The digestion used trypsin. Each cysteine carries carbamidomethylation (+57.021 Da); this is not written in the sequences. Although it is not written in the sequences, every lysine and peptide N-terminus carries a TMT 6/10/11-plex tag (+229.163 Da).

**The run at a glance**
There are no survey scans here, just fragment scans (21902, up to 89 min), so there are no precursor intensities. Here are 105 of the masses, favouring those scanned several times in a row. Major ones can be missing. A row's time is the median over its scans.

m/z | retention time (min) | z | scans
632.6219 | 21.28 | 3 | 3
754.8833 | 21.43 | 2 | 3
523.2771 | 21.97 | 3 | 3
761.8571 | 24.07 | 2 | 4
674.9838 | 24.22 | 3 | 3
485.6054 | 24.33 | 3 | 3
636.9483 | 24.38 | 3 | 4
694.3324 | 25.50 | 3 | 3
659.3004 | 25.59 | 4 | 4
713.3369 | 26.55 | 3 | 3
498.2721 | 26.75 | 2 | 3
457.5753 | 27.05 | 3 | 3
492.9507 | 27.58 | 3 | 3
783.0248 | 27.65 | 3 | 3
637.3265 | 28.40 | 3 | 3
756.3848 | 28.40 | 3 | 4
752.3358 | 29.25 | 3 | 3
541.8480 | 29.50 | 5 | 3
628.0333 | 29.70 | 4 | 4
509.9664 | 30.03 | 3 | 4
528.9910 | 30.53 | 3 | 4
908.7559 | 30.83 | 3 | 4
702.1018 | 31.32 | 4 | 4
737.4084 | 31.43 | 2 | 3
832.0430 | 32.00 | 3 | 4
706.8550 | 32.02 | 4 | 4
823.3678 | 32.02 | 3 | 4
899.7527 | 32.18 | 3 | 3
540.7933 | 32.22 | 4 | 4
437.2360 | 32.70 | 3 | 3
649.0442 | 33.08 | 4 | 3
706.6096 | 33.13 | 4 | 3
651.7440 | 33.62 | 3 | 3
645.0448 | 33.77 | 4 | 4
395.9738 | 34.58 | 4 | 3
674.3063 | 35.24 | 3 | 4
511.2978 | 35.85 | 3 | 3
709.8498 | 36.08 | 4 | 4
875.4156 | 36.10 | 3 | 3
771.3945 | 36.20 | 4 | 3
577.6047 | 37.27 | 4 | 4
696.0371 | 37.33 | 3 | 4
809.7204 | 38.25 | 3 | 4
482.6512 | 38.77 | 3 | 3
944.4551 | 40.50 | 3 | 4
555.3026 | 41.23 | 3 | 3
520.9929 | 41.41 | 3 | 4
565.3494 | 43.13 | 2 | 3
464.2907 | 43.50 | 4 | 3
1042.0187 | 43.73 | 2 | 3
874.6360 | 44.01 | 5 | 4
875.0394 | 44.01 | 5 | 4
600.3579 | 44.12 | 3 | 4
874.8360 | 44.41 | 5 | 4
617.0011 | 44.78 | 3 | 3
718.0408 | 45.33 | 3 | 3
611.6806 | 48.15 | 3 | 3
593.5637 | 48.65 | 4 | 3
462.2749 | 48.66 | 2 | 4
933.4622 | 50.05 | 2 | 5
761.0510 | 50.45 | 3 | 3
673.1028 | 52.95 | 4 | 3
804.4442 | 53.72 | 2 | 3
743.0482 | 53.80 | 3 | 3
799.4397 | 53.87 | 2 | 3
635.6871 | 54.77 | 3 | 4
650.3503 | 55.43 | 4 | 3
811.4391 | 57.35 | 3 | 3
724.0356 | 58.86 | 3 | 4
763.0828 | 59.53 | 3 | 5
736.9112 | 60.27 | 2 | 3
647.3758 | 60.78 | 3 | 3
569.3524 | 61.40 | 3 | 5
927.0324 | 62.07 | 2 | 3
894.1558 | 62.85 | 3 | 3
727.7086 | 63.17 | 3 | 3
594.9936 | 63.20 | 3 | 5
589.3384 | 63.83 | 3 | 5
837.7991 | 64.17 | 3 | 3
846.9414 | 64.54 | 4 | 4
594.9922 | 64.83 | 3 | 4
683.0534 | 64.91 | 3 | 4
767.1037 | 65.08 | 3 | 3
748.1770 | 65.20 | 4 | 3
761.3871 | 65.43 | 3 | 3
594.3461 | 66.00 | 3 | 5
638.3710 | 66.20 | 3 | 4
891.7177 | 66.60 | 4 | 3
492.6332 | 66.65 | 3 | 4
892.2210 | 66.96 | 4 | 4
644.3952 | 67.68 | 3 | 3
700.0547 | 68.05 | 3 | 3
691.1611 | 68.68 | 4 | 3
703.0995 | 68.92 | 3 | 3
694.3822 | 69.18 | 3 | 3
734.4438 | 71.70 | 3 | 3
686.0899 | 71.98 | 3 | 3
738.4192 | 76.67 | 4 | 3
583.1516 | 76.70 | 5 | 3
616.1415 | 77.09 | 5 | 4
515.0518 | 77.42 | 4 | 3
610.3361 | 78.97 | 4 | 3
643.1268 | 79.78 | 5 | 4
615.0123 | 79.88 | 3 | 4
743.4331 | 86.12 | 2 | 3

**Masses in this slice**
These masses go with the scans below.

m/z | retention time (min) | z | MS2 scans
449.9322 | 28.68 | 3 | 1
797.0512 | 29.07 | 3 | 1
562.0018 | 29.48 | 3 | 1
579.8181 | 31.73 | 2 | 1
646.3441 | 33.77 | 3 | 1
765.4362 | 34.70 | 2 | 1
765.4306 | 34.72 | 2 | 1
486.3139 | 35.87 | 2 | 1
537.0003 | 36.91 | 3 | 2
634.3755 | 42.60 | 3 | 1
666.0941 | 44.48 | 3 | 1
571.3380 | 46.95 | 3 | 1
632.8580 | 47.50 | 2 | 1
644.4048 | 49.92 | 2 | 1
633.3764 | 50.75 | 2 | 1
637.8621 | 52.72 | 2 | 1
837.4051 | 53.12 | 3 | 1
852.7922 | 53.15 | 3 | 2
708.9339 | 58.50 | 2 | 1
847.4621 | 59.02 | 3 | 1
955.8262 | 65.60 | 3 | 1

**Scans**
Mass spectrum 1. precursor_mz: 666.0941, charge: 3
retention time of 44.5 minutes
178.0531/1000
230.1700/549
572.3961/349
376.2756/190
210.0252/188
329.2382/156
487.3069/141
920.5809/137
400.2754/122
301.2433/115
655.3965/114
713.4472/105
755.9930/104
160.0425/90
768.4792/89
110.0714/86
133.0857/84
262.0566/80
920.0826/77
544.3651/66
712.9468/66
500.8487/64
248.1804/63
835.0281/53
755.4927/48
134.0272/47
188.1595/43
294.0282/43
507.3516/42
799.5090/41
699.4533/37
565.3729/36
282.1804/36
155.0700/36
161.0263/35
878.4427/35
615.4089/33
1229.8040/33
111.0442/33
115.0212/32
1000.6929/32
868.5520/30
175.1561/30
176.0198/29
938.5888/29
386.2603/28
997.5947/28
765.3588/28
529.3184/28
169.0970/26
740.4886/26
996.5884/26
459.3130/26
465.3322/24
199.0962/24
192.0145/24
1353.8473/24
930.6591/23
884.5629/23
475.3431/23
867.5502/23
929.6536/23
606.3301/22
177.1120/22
First choice: VASPAIVEAKPVK
ID confidence: very high, 99%
Assignments: intact tag 230.17 | internal PAI 282.18 | a1 301.24 | b1 329.24 | y1 376.28 | b2 400.28 | a3 459.31 | y4^2 465.33 | y2 475.34 | b3 487.31 | y5^2 500.85 | y6^2 565.37 | y3 572.40 | b5 655.40 | b10^2 712.95 | b10^2 isotope 713.45 | a6 740.49 | y10^2 755.49 | b6 768.48 | b7 867.55 | y4 929.65 | y4 isotope 930.66 | b8 996.59 | b8 isotope 997.59 | y5 1000.69

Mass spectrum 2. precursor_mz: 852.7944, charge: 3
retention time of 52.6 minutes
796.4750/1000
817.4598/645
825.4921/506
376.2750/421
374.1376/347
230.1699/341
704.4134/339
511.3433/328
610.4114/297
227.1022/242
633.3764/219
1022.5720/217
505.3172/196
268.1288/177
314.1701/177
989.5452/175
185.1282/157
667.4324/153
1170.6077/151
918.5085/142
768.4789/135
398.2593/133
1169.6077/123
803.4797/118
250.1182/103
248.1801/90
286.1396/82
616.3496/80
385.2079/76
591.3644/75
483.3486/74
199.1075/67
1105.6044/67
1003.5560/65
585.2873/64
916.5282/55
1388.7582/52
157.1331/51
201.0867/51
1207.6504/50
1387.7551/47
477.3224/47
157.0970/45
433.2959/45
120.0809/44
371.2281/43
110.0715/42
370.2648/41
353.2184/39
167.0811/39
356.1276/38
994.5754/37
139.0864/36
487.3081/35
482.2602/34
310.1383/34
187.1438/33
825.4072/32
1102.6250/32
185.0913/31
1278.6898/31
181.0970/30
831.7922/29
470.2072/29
First choice: PAIVGEPEM(+15.99)PSTIADVAQEK
ID confidence: very high, 99%
Assignments: internal VG 157.10 | internal AI-CO 157.13 | internal PS-H2O 167.08 | internal PS 185.09 | internal AI 185.13 | internal EP-CO 199.11 | internal EP 227.10 | intact tag 230.17 | internal VGE-H2O 268.13 | internal VGE 286.14 | internal PEM(+15.99)-H2O 356.13 | a2 370.26 | internal PEM(+15.99) 374.14 | y1 376.28 | b2 398.26 | a3 483.35 | y2-H2O 487.31 | y2 505.32 | b3 511.34 | internal PSTIAD 585.29 | b4 610.41 | y3-NH3 616.35 | y3 633.38 | b5 667.43 | y4 704.41 | a6 768.48 | b6 796.48 | y5 803.48 | y6 918.51 | y7 989.55 | a8 994.58 | b8 1022.57 | y8 1102.63 | b9-CH4SO 1105.60 | b9 1169.61 | b9 isotope 1170.61 | precursor^2 1278.69 | y11 1387.76 | y11 isotope 1388.76

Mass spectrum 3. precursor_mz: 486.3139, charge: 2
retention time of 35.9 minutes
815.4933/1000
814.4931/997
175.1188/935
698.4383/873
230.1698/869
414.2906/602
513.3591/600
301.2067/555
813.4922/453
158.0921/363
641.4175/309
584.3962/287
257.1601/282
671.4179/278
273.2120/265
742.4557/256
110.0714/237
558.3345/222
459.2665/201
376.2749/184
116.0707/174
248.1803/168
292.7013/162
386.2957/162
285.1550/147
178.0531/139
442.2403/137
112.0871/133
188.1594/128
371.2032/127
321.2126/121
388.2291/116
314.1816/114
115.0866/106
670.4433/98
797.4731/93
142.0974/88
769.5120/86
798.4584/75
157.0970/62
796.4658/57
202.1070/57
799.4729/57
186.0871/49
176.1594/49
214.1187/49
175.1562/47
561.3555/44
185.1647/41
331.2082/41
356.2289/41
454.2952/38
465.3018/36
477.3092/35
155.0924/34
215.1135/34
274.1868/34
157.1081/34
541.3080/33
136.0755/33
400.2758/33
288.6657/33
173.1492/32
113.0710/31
First choice: ALVAGGVR
ID confidence: very high, 99%
Assignments: imm(R-NH3) 112.09 | internal GV 157.10 | y1-H2O 157.11 | y1-NH3 158.09 | y1 175.12 | internal AGG 186.09 | internal GGV 214.12 | intact tag 230.17 | y2-NH3 257.16 | a1 273.21 | y2 274.19 | internal VAGG 285.16 | b1 301.21 | y3-NH3 314.18 | y3 331.21 | y4-NH3 371.20 | a2 386.30 | y4 388.23 | b2 414.29 | y5-NH3 442.24 | y5 459.27 | precursor-H2O^2 477.31 | b3 513.36 | y6-NH3 541.31 | y6 558.33 | b4 584.40 | b5 641.42 | a6 670.44 | y7 671.42 | b6 698.44

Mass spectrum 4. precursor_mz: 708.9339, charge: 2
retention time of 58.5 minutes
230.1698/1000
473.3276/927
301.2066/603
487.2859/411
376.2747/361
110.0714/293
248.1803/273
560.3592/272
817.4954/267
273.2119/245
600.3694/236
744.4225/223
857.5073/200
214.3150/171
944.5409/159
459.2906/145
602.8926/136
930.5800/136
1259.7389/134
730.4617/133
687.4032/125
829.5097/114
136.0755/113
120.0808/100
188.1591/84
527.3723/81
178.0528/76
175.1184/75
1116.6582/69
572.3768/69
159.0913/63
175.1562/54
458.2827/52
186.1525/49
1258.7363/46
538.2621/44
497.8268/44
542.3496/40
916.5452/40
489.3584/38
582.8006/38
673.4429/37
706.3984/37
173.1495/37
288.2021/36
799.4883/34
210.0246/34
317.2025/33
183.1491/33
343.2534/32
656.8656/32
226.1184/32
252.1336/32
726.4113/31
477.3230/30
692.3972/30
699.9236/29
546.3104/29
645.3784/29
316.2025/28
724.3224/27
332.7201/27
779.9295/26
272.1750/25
First choice: AWLSGLSPK
ID confidence: very high, 99%
Assignments: imm(W) 159.09 | intact tag 230.17 | a1 273.21 | b1 301.21 | y1 376.27 | a2 459.29 | y2 473.33 | b2 487.29 | y3-H2O 542.35 | y3 560.36 | a3 572.38 | b3 600.37 | y4 673.44 | b4 687.40 | precursor-H2O^2 699.92 | b5-H2O 726.41 | y5 730.46 | b5 744.42 | y6-H2O 799.49 | y6 817.50 | a6 829.51 | b6 857.51 | a7 916.55 | y7 930.58 | b7 944.54 | y8 1116.66

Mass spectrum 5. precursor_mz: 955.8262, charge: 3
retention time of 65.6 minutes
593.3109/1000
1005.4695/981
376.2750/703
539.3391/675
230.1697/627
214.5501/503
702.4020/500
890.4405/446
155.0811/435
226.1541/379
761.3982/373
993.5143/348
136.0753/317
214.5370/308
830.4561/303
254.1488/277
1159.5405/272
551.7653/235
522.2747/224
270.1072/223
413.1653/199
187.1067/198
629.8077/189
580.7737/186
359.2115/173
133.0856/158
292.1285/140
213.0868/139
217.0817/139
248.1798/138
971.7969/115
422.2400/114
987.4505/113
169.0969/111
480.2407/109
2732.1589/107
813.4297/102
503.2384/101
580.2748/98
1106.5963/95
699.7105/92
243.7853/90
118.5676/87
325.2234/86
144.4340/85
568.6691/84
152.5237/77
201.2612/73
First choice: EYAPAEDPGVVSVSEIYQYYK
ID confidence: very high, 99%
Assignments: imm(Y) 136.08 | internal PG 155.08 | internal AP 169.10 | internal VS 187.11 | internal DP 213.09 | internal SE 217.08 | intact tag 230.17 | internal PGV 254.15 | internal DPG 270.11 | internal YQ 292.13 | b1 359.21 | y1 376.28 | internal PAED 413.17 | b2 522.27 | y2 539.34 | b3 593.31 | y3 702.40 | b5 761.40 | y4-NH3 813.43 | y4 830.46 | b6 890.44 | b7-H2O 987.45 | y5 993.51 | b7 1005.47 | y6 1106.60 | b9 1159.54

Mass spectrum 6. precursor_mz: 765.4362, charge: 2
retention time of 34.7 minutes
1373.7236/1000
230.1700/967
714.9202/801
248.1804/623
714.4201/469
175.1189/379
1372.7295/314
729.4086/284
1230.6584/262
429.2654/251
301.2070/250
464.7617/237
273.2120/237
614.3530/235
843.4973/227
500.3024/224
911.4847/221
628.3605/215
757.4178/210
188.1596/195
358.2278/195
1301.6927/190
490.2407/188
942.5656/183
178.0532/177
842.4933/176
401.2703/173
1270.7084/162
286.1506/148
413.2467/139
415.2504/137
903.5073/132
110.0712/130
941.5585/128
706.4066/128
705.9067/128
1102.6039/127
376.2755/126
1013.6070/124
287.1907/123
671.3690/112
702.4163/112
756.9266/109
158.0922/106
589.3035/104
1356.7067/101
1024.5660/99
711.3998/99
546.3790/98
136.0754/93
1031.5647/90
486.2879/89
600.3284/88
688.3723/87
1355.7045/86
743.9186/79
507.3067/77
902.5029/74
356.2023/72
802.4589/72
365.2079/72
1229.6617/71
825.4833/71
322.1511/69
First choice: AGAAQTIVASQQR
ID confidence: very high, 99%
Assignments: y1-NH3 158.09 | y1 175.12 | intact tag 230.17 | a1 273.21 | y2-NH3 286.15 | b1 301.21 | b2 358.23 | a3 401.27 | b3 429.27 | b4 500.30 | y5 589.30 | b5 628.36 | y6 688.37 | b6-H2O 711.40 | b6 729.41 | precursor-NH3^2 756.93 | b7 842.49 | y8 902.50 | b8 941.56 | y12 1229.66

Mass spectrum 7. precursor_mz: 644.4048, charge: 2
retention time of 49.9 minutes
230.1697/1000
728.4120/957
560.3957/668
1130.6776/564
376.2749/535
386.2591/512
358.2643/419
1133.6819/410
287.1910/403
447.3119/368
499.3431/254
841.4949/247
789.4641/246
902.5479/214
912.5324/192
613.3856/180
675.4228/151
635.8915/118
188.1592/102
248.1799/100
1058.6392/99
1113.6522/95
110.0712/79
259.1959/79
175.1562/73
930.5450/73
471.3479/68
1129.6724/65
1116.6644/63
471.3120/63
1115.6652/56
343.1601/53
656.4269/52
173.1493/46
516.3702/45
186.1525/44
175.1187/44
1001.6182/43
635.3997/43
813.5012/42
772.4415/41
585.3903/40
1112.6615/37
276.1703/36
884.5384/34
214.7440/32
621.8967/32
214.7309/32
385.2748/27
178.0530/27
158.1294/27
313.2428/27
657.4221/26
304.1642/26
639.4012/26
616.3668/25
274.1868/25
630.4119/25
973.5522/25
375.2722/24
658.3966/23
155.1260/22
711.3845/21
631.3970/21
First choice: GVLNDLAK
ID confidence: very high, 99%
Assignments: intact tag 230.17 | a1 259.20 | b1 287.19 | internal LND 343.16 | a2 358.26 | y1 376.27 | b2 386.26 | y2 447.31 | a3 471.35 | b3 499.34 | y3 560.40 | a4 585.39 | b4 613.39 | precursor-H2O^2 635.40 | precursor-NH3^2 635.89 | y4-NH3 658.40 | y4 675.42 | b5-NH3 711.38 | b5 728.41 | y5-NH3 772.44 | y5 789.46 | a6 813.50 | b6 841.49 | y6-H2O 884.54 | y6 902.55 | b7 912.53 | y7 1001.62

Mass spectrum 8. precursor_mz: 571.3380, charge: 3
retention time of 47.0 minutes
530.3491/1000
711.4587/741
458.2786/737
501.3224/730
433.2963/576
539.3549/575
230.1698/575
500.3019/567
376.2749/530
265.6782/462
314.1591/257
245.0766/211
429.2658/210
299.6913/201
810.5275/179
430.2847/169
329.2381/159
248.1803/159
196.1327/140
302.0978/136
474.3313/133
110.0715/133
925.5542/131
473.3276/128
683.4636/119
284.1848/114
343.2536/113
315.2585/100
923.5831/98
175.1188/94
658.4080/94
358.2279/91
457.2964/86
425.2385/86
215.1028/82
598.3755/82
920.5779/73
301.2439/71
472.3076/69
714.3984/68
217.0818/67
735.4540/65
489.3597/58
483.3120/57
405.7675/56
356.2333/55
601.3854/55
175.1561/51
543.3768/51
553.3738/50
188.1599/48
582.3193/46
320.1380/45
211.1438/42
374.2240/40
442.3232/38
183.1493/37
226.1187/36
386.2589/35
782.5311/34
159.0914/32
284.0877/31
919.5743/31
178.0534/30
First choice: VTAPLVDEGAPGK
ID confidence: very high, 99%
Assignments: internal PL-CO 183.15 | internal PL 211.14 | internal VD 215.10 | internal DE-CO 217.08 | internal GAP 226.12 | intact tag 230.17 | internal DE 245.08 | y3^2 265.68 | internal DEG-H2O 284.09 | a1 301.24 | internal DEG 302.10 | b1 329.24 | y1 376.27 | internal PLVD 425.24 | b2 430.28 | y2 433.30 | a3 473.33 | b3-H2O 483.31 | b3 501.32 | y3 530.35 | b4 598.38 | y4 601.39 | y5 658.41 | a5 683.46 | b5 711.46 | a6 782.53 | b6 810.53 | b7 925.55

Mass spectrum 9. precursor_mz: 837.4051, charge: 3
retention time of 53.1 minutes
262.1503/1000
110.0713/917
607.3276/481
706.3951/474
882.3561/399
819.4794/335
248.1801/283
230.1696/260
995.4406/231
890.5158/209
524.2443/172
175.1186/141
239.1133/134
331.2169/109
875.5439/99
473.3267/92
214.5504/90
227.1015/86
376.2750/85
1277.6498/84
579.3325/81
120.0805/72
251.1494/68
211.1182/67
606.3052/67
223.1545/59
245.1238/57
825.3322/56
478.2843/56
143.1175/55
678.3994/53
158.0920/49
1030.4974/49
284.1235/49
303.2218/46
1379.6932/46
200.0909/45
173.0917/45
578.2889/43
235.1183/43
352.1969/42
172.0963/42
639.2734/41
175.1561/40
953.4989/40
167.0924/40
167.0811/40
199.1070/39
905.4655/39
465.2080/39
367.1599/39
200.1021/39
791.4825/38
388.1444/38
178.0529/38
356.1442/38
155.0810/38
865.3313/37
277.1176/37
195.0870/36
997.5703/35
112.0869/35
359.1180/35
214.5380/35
First choice: TFEVLATNGDTHLGGEDFDSR
ID confidence: very high, 99%
Assignments: imm(H) 110.07 | imm(R-NH3) 112.09 | imm(F) 120.08 | internal AT-H2O 155.08 | y1-NH3 158.09 | internal AT 173.09 | y1 175.12 | internal TH-CO 211.12 | internal HL-CO 223.15 | intact tag 230.17 | internal TH 239.11 | y2-NH3 245.12 | internal HL 251.15 | y2 262.15 | internal FE 277.12 | a1 303.22 | b1 331.22 | internal THL 352.20 | internal GGED 359.12 | internal TNGD 388.14 | b2 478.28 | y4 524.24 | a3 579.33 | b3 607.33 | y5 639.27 | a4 678.40 | b4 706.40 | a5 791.48 | b5 819.48 | y7 825.33 | y8-NH3 865.33 | y8 882.36 | b6 890.52 | y9 995.44 | b10 1277.65

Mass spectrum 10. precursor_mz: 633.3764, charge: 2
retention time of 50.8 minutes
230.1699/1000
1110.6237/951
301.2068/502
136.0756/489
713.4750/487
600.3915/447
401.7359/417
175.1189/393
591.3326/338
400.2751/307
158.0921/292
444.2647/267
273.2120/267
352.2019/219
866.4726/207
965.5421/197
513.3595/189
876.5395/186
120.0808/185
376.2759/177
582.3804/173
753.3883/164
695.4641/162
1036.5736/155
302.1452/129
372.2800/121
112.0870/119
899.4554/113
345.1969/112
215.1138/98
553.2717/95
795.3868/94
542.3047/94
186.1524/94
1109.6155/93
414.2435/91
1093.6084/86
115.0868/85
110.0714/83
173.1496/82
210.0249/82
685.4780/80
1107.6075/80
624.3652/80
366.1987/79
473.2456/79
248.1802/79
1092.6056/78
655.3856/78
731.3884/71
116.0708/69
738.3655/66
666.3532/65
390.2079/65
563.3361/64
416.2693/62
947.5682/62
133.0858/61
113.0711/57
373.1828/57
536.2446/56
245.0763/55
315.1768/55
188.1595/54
First choice: AVLSLYASGR
ID confidence: very high, 99%
Assignments: imm(R-NH3) 112.09 | imm(Y) 136.08 | y1-NH3 158.09 | y1 175.12 | y2-NH3 215.11 | intact tag 230.17 | a1 273.21 | b1 301.21 | y3-NH3 302.15 | a2 372.28 | y4-NH3 373.18 | y4 390.21 | b2 400.28 | b3 513.36 | y5-NH3 536.24 | y5 553.27 | b4-H2O 582.38 | b4 600.39 | precursor-H2O^2 624.37 | y6 666.35 | a5 685.48 | b5-H2O 695.46 | b5 713.48 | y7 753.39 | y8 866.47 | b6 876.54 | b7 947.57 | y9 965.54

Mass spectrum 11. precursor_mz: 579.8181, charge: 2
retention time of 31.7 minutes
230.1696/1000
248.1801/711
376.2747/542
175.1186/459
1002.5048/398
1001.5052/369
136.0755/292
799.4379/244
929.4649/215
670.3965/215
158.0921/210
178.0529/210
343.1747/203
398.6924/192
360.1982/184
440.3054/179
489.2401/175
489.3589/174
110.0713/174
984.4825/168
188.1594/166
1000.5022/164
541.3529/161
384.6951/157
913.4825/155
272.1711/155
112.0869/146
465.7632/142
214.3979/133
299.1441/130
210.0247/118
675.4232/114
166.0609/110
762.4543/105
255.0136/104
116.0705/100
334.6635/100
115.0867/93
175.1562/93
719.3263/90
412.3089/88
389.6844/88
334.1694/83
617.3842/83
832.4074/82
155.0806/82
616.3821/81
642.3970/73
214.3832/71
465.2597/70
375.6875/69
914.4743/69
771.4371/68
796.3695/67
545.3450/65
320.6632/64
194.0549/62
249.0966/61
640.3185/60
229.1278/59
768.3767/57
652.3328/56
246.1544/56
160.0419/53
First choice: PLTEENAR
ID confidence: very high, 99%
Assignments: imm(R-NH3) 112.09 | y1-NH3 158.09 | y1 175.12 | y2-NH3 229.13 | intact tag 230.17 | y2 246.15 | y3-NH3 343.17 | y3 360.20 | a2 412.31 | b2 440.31 | y4 489.24 | b3 541.35 | a4 642.40 | b4 670.40 | y6 719.33 | a5 771.44 | b5 799.44 | y7 832.41 | b6 913.48

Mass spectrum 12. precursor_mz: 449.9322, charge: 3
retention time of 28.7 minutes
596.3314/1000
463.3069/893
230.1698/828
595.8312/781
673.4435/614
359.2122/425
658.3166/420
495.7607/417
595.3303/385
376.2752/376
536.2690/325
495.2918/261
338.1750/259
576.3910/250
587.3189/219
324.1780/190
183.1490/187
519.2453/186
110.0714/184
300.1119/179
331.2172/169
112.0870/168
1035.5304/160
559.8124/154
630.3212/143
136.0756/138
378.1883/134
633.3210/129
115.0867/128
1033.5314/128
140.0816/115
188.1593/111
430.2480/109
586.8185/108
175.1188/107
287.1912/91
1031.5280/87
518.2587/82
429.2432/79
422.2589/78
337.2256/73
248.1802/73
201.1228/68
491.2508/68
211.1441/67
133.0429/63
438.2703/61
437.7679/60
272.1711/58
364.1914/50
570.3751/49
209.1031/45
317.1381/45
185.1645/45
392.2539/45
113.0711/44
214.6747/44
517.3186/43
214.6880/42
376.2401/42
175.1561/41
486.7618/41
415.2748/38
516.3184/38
First choice: ECRPLSK
ID confidence: very high, 99%
Assignments: imm(R-NH3) 112.09 | imm(C(cam)) 133.04 | intact tag 230.17 | a1 331.22 | y4^2 337.23 | b3^2 338.18 | b1 359.21 | y1 376.28 | b4-NH3^2 378.19 | y5^2 415.27 | y2 463.31 | b6^2 486.76 | a2 491.25 | y6^2 495.29 | b2 519.25 | y3 576.39 | b3-NH3 658.32 | y4 673.44

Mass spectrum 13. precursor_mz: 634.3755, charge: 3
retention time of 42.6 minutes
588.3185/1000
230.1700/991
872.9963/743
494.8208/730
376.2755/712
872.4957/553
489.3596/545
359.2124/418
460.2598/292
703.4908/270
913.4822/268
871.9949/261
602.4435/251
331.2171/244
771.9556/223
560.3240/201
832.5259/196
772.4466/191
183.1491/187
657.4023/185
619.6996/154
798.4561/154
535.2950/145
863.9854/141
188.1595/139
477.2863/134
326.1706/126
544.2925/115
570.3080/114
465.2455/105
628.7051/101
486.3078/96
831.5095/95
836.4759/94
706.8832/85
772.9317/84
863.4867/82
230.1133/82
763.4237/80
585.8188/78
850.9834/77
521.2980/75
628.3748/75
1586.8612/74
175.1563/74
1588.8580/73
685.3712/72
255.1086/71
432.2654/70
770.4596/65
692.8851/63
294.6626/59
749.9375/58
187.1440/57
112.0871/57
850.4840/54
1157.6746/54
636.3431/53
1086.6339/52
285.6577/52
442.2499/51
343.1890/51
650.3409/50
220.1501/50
First choice: ETQPIDRETLLK
ID confidence: very high, 99%
Assignments: imm(R-NH3) 112.09 | internal TQ 230.11 | intact tag 230.17 | internal PID 326.17 | a1 331.22 | b1 359.21 | y1 376.28 | a2 432.27 | b2-H2O 442.25 | b2 460.26 | y6-NH3^2 486.31 | y2 489.36 | y6^2 494.82 | b7^2 535.30 | a3 560.32 | b3-H2O 570.31 | b3 588.32 | y3 602.44 | precursor-H2O^3 628.37 | precursor-NH3^3 628.71 | b9^2 650.34 | y9^2 657.40 | b4 685.37 | y4 703.49 | b10^2 706.88 | b11^2 763.42 | a5 770.46 | y11^2 771.96 | b5 798.46 | y5 832.53 | b6 913.48 | y7-NH3 1086.63

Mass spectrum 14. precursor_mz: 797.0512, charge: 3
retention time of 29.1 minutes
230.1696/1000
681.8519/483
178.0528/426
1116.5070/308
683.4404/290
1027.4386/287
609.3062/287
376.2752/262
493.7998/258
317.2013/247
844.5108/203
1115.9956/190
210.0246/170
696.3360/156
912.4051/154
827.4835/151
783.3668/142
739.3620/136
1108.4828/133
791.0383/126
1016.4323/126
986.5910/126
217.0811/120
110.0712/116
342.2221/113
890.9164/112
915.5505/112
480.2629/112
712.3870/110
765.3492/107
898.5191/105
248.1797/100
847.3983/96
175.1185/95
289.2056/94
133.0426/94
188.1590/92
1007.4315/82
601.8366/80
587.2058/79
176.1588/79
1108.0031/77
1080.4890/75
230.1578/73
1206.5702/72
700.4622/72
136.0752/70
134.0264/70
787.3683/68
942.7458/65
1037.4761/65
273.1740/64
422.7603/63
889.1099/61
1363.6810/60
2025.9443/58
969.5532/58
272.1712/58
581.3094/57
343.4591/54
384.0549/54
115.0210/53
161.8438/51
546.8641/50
First choice: SYESSEDCSEAAGSPARK
ID confidence: very high, 99%
Assignments: imm(C(cam)) 133.04 | imm(Y) 136.08 | internal ES 217.08 | intact tag 230.17 | a1 289.21 | b1 317.20 | y4-NH3^2 342.22 | y1 376.28 | y6^2 422.76 | b2 480.26 | y8^2 493.80 | a3 581.31 | y10^2 601.84 | b3 609.31 | y11^2 681.85 | y4-NH3 683.44 | b4 696.34 | y4 700.46 | y12^2 739.36 | b5-H2O 765.35 | b5 783.37 | precursor-H2O^3 791.04 | y6-NH3 827.48 | y6 844.51 | y14^2 847.40 | y15^2 890.92 | y7-NH3 898.52 | b6 912.41 | y7 915.55 | y8-NH3 969.55 | y8 986.59 | b17^2 1007.43 | b7 1027.44

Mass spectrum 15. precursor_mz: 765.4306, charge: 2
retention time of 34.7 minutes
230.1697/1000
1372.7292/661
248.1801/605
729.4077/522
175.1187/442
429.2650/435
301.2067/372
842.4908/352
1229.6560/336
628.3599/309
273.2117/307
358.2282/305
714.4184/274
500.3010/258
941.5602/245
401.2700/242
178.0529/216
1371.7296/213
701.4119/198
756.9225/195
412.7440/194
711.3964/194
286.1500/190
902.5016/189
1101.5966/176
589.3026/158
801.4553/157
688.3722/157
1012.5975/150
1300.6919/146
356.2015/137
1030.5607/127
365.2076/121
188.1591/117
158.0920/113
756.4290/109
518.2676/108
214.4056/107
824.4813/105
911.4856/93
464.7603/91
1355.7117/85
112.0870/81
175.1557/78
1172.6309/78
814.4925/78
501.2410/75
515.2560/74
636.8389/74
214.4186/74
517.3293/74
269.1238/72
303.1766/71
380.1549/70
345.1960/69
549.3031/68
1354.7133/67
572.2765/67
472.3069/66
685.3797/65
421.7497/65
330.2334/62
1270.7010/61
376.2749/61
The same precursor as scan 6 and at about the same time. The peaks in common include that scan's b6, b7, b8, y1, y5, y6, y8 and y12.
First choice: AGAAQTIVASQQR
ID confidence: very high, 99%
Assignments: imm(R-NH3) 112.09 | y1-NH3 158.09 | y1 175.12 | intact tag 230.17 | a1 273.21 | y2-NH3 286.15 | b1 301.21 | y2 303.18 | a2 330.23 | b2 358.23 | a3 401.27 | b3 429.27 | a4 472.31 | b4 500.30 | y4-NH3 501.24 | y4 518.27 | y5-NH3 572.28 | y5 589.30 | b5 628.36 | y6 688.37 | a6 701.41 | b6-H2O 711.40 | b6 729.41 | precursor-H2O^2 756.43 | precursor-NH3^2 756.92 | y7 801.46 | a7 814.49 | b7-H2O 824.48 | b7 842.49 | y8 902.50 | b8 941.56 | b9 1012.60 | y9 1030.56 | y10 1101.60 | y11 1172.63 | y12 1229.66

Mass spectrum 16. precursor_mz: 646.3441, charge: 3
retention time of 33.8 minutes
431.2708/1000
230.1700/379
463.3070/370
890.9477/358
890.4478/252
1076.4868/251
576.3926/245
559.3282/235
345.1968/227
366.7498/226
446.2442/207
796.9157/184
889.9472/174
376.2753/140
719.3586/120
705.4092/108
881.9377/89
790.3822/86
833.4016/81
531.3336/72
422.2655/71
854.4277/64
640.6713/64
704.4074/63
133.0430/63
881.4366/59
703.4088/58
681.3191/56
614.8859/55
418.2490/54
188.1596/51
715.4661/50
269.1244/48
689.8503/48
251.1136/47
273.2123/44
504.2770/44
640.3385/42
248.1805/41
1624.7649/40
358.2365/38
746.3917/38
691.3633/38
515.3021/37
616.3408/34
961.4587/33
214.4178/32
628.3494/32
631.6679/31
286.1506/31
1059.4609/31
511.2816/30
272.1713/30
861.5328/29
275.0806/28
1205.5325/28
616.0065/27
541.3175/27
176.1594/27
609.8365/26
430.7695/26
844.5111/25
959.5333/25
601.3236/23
First choice: DTICNQDERISK
ID confidence: very high, 99%
Assignments: imm(C(cam)) 133.04 | intact tag 230.17 | internal CN 275.08 | internal ER 286.15 | b1 345.20 | y4-NH3^2 358.24 | y4^2 366.75 | y1 376.28 | a2 418.25 | y5-H2O^2 422.27 | y5^2 431.27 | b2 446.24 | y2 463.31 | a3 531.33 | b3-H2O 541.32 | b3 559.33 | y3 576.39 | y8-NH3^2 601.32 | y8^2 609.84 | precursor-H2O^3 640.34 | precursor-NH3^3 640.67 | b9^2 681.32 | y9^2 689.85 | a4 691.36 | y4-NH3 715.47 | b4 719.36 | y10^2 746.39 | y11^2 796.92 | b5 833.40 | y5-NH3 844.51 | y5 861.53 | y6-NH3 959.53 | b6 961.46 | b7-NH3 1059.46 | b7 1076.49 | b8 1205.53

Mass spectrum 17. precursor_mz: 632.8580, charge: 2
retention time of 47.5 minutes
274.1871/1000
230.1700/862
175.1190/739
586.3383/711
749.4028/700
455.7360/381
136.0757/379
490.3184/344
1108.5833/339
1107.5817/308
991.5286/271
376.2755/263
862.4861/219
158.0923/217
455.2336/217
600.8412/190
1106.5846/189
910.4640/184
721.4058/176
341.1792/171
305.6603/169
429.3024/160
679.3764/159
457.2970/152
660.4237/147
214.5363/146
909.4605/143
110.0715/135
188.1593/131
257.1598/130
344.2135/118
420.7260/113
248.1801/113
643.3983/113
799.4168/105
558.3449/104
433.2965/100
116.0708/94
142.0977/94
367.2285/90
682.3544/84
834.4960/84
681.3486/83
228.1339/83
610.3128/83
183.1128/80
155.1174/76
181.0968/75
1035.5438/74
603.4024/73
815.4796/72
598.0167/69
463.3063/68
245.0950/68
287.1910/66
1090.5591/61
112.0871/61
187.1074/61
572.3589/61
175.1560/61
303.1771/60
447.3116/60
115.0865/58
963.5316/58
First choice: GGIEYIEVR
ID confidence: very high, 99%
Assignments: imm(R-NH3) 112.09 | imm(Y) 136.08 | y1-NH3 158.09 | y1 175.12 | intact tag 230.17 | y2-NH3 257.16 | y2 274.19 | b1 287.19 | b2 344.21 | a3 429.30 | b3 457.30 | a4 558.34 | b4 586.34 | y5 679.38 | a5 721.41 | b5 749.40 | a6 834.50 | b6 862.49 | a7 963.53 | b7 991.53

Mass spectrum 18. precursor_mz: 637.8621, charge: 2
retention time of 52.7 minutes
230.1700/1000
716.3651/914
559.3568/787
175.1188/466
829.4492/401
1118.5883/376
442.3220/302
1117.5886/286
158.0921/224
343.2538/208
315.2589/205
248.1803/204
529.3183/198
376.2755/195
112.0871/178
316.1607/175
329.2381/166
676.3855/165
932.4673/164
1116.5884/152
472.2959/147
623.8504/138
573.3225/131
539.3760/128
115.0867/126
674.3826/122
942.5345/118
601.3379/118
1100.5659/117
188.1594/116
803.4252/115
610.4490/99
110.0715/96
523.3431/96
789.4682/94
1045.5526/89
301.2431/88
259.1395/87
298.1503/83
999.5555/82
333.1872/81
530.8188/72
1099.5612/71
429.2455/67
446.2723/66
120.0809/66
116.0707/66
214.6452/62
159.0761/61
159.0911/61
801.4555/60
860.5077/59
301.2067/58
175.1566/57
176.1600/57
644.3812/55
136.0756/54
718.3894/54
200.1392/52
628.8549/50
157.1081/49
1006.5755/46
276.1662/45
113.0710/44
First choice: IEEDLLGTR
ID confidence: very high, 99%
Assignments: imm(R-NH3) 112.09 | y1-H2O 157.11 | y1-NH3 158.09 | internal GT 159.08 | y1 175.12 | intact tag 230.17 | y2-NH3 259.14 | y2 276.17 | a1 315.26 | y3-NH3 316.16 | y3 333.19 | b1 343.25 | y4-NH3 429.25 | y4 446.27 | b2 472.30 | y5 559.36 | b3 601.34 | precursor-H2O^2 628.85 | y6 674.38 | b4 716.37 | a5 801.46 | y7 803.43 | b5 829.45 | y8 932.47 | b6 942.53 | b7 999.56

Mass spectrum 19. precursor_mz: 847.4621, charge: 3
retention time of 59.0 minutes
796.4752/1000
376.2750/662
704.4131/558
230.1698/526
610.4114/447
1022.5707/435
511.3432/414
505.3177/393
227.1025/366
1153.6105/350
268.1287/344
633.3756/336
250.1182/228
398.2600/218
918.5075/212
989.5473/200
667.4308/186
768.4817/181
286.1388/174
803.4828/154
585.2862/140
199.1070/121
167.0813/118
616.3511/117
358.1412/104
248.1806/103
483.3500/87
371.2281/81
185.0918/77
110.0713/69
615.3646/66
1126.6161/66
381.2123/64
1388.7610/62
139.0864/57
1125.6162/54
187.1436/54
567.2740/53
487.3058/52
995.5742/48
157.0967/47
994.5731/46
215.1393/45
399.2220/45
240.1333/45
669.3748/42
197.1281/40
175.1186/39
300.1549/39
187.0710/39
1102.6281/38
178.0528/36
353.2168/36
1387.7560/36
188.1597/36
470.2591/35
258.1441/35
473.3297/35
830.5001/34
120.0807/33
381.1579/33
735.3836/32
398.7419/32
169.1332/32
Against scan 2, this peptide measures about 16.00 Da lighter. Recurring here: scan 2's y2, y3, y4, y5, y6, y7, y8 and y11. Shifted by that mass: that scan's b9 to 1153.61.
First choice: PAIVGEPEMPSTIADVAQEK
ID confidence: very high, 99%
Assignments: internal VG 157.10 | internal PS-H2O 167.08 | internal PS 185.09 | internal GE 187.07 | internal TI-CO 187.14 | internal TI-H2O 197.13 | internal EP-CO 199.11 | internal TI 215.14 | internal EP 227.10 | intact tag 230.17 | internal VGE-H2O 268.13 | internal VGE 286.14 | internal IAD 300.15 | internal PEM 358.14 | y1 376.28 | b2 398.26 | internal IVGE 399.22 | internal PSTIA 470.26 | a3 483.35 | y2-H2O 487.31 | y2 505.32 | b3 511.34 | internal PSTIAD 585.29 | b4 610.41 | y3-H2O 615.36 | y3-NH3 616.35 | y3 633.38 | b5 667.43 | y4 704.41 | a6 768.48 | b6 796.48 | y5 803.48 | y6 918.51 | y7 989.55 | a8 994.57 | a8 isotope 995.57 | b8 1022.57 | y8 1102.63 | a9 1125.62 | a9 isotope 1126.62 | b9 1153.61 | y11 1387.76

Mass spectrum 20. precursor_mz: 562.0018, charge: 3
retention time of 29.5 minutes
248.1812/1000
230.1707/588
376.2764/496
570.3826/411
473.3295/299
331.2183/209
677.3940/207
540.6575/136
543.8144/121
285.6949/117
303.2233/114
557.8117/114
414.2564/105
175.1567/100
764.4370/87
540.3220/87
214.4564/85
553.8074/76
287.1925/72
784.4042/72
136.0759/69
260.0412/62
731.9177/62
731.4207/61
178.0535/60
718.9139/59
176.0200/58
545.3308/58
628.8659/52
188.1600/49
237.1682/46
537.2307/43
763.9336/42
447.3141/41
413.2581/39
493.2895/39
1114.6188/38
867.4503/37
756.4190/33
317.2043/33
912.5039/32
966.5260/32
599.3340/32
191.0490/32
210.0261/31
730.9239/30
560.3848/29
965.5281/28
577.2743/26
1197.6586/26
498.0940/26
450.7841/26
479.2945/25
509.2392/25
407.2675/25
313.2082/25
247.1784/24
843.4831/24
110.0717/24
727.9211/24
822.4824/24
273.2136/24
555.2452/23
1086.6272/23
First choice: LVGATATSSPPPK
ID confidence: moderate, 70%
Also possible: none of these (very low, 30%)
Assignments: intact tag 230.17 | y2^2 237.17 | y3^2 285.69 | y1 376.28 | y2 473.33 | b4 570.38

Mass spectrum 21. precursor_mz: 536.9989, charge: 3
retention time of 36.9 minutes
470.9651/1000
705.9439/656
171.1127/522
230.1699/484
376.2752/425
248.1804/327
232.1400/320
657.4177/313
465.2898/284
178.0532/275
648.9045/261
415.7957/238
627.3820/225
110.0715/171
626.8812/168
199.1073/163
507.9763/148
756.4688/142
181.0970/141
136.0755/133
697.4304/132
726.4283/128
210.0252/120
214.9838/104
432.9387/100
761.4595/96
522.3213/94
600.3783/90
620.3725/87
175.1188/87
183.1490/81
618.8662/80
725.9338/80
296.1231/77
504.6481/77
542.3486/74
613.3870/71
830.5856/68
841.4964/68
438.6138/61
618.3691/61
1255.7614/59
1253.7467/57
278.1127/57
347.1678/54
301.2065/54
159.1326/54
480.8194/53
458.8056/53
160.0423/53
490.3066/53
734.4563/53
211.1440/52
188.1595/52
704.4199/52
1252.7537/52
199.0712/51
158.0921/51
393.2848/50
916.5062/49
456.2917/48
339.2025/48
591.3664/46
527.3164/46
First choice: none found

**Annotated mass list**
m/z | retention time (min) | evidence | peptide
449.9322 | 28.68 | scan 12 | ECRPLSK
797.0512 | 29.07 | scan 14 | SYESSEDCSEAAGSPARK
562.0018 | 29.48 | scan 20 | LVGATATSSPPPK (uncertain)
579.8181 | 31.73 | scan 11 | PLTEENAR
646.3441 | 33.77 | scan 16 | DTICNQDERISK
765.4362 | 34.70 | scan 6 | AGAAQTIVASQQR
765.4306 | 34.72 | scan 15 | AGAAQTIVASQQR
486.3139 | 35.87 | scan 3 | ALVAGGVR
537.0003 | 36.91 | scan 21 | unknown
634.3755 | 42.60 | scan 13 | ETQPIDRETLLK
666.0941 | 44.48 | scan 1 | VASPAIVEAKPVK
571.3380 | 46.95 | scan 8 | VTAPLVDEGAPGK
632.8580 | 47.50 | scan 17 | GGIEYIEVR
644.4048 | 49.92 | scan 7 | GVLNDLAK
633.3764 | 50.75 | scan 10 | AVLSLYASGR
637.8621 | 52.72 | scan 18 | IEEDLLGTR
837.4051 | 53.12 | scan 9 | TFEVLATNGDTHLGGEDFDSR
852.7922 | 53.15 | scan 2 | PAIVGEPEM(+15.99)PSTIADVAQEK
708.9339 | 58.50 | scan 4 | AWLSGLSPK
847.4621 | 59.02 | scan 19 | PAIVGEPEMPSTIADVAQEK
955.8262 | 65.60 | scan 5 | EYAPAEDPGVVSVSEIYQYYK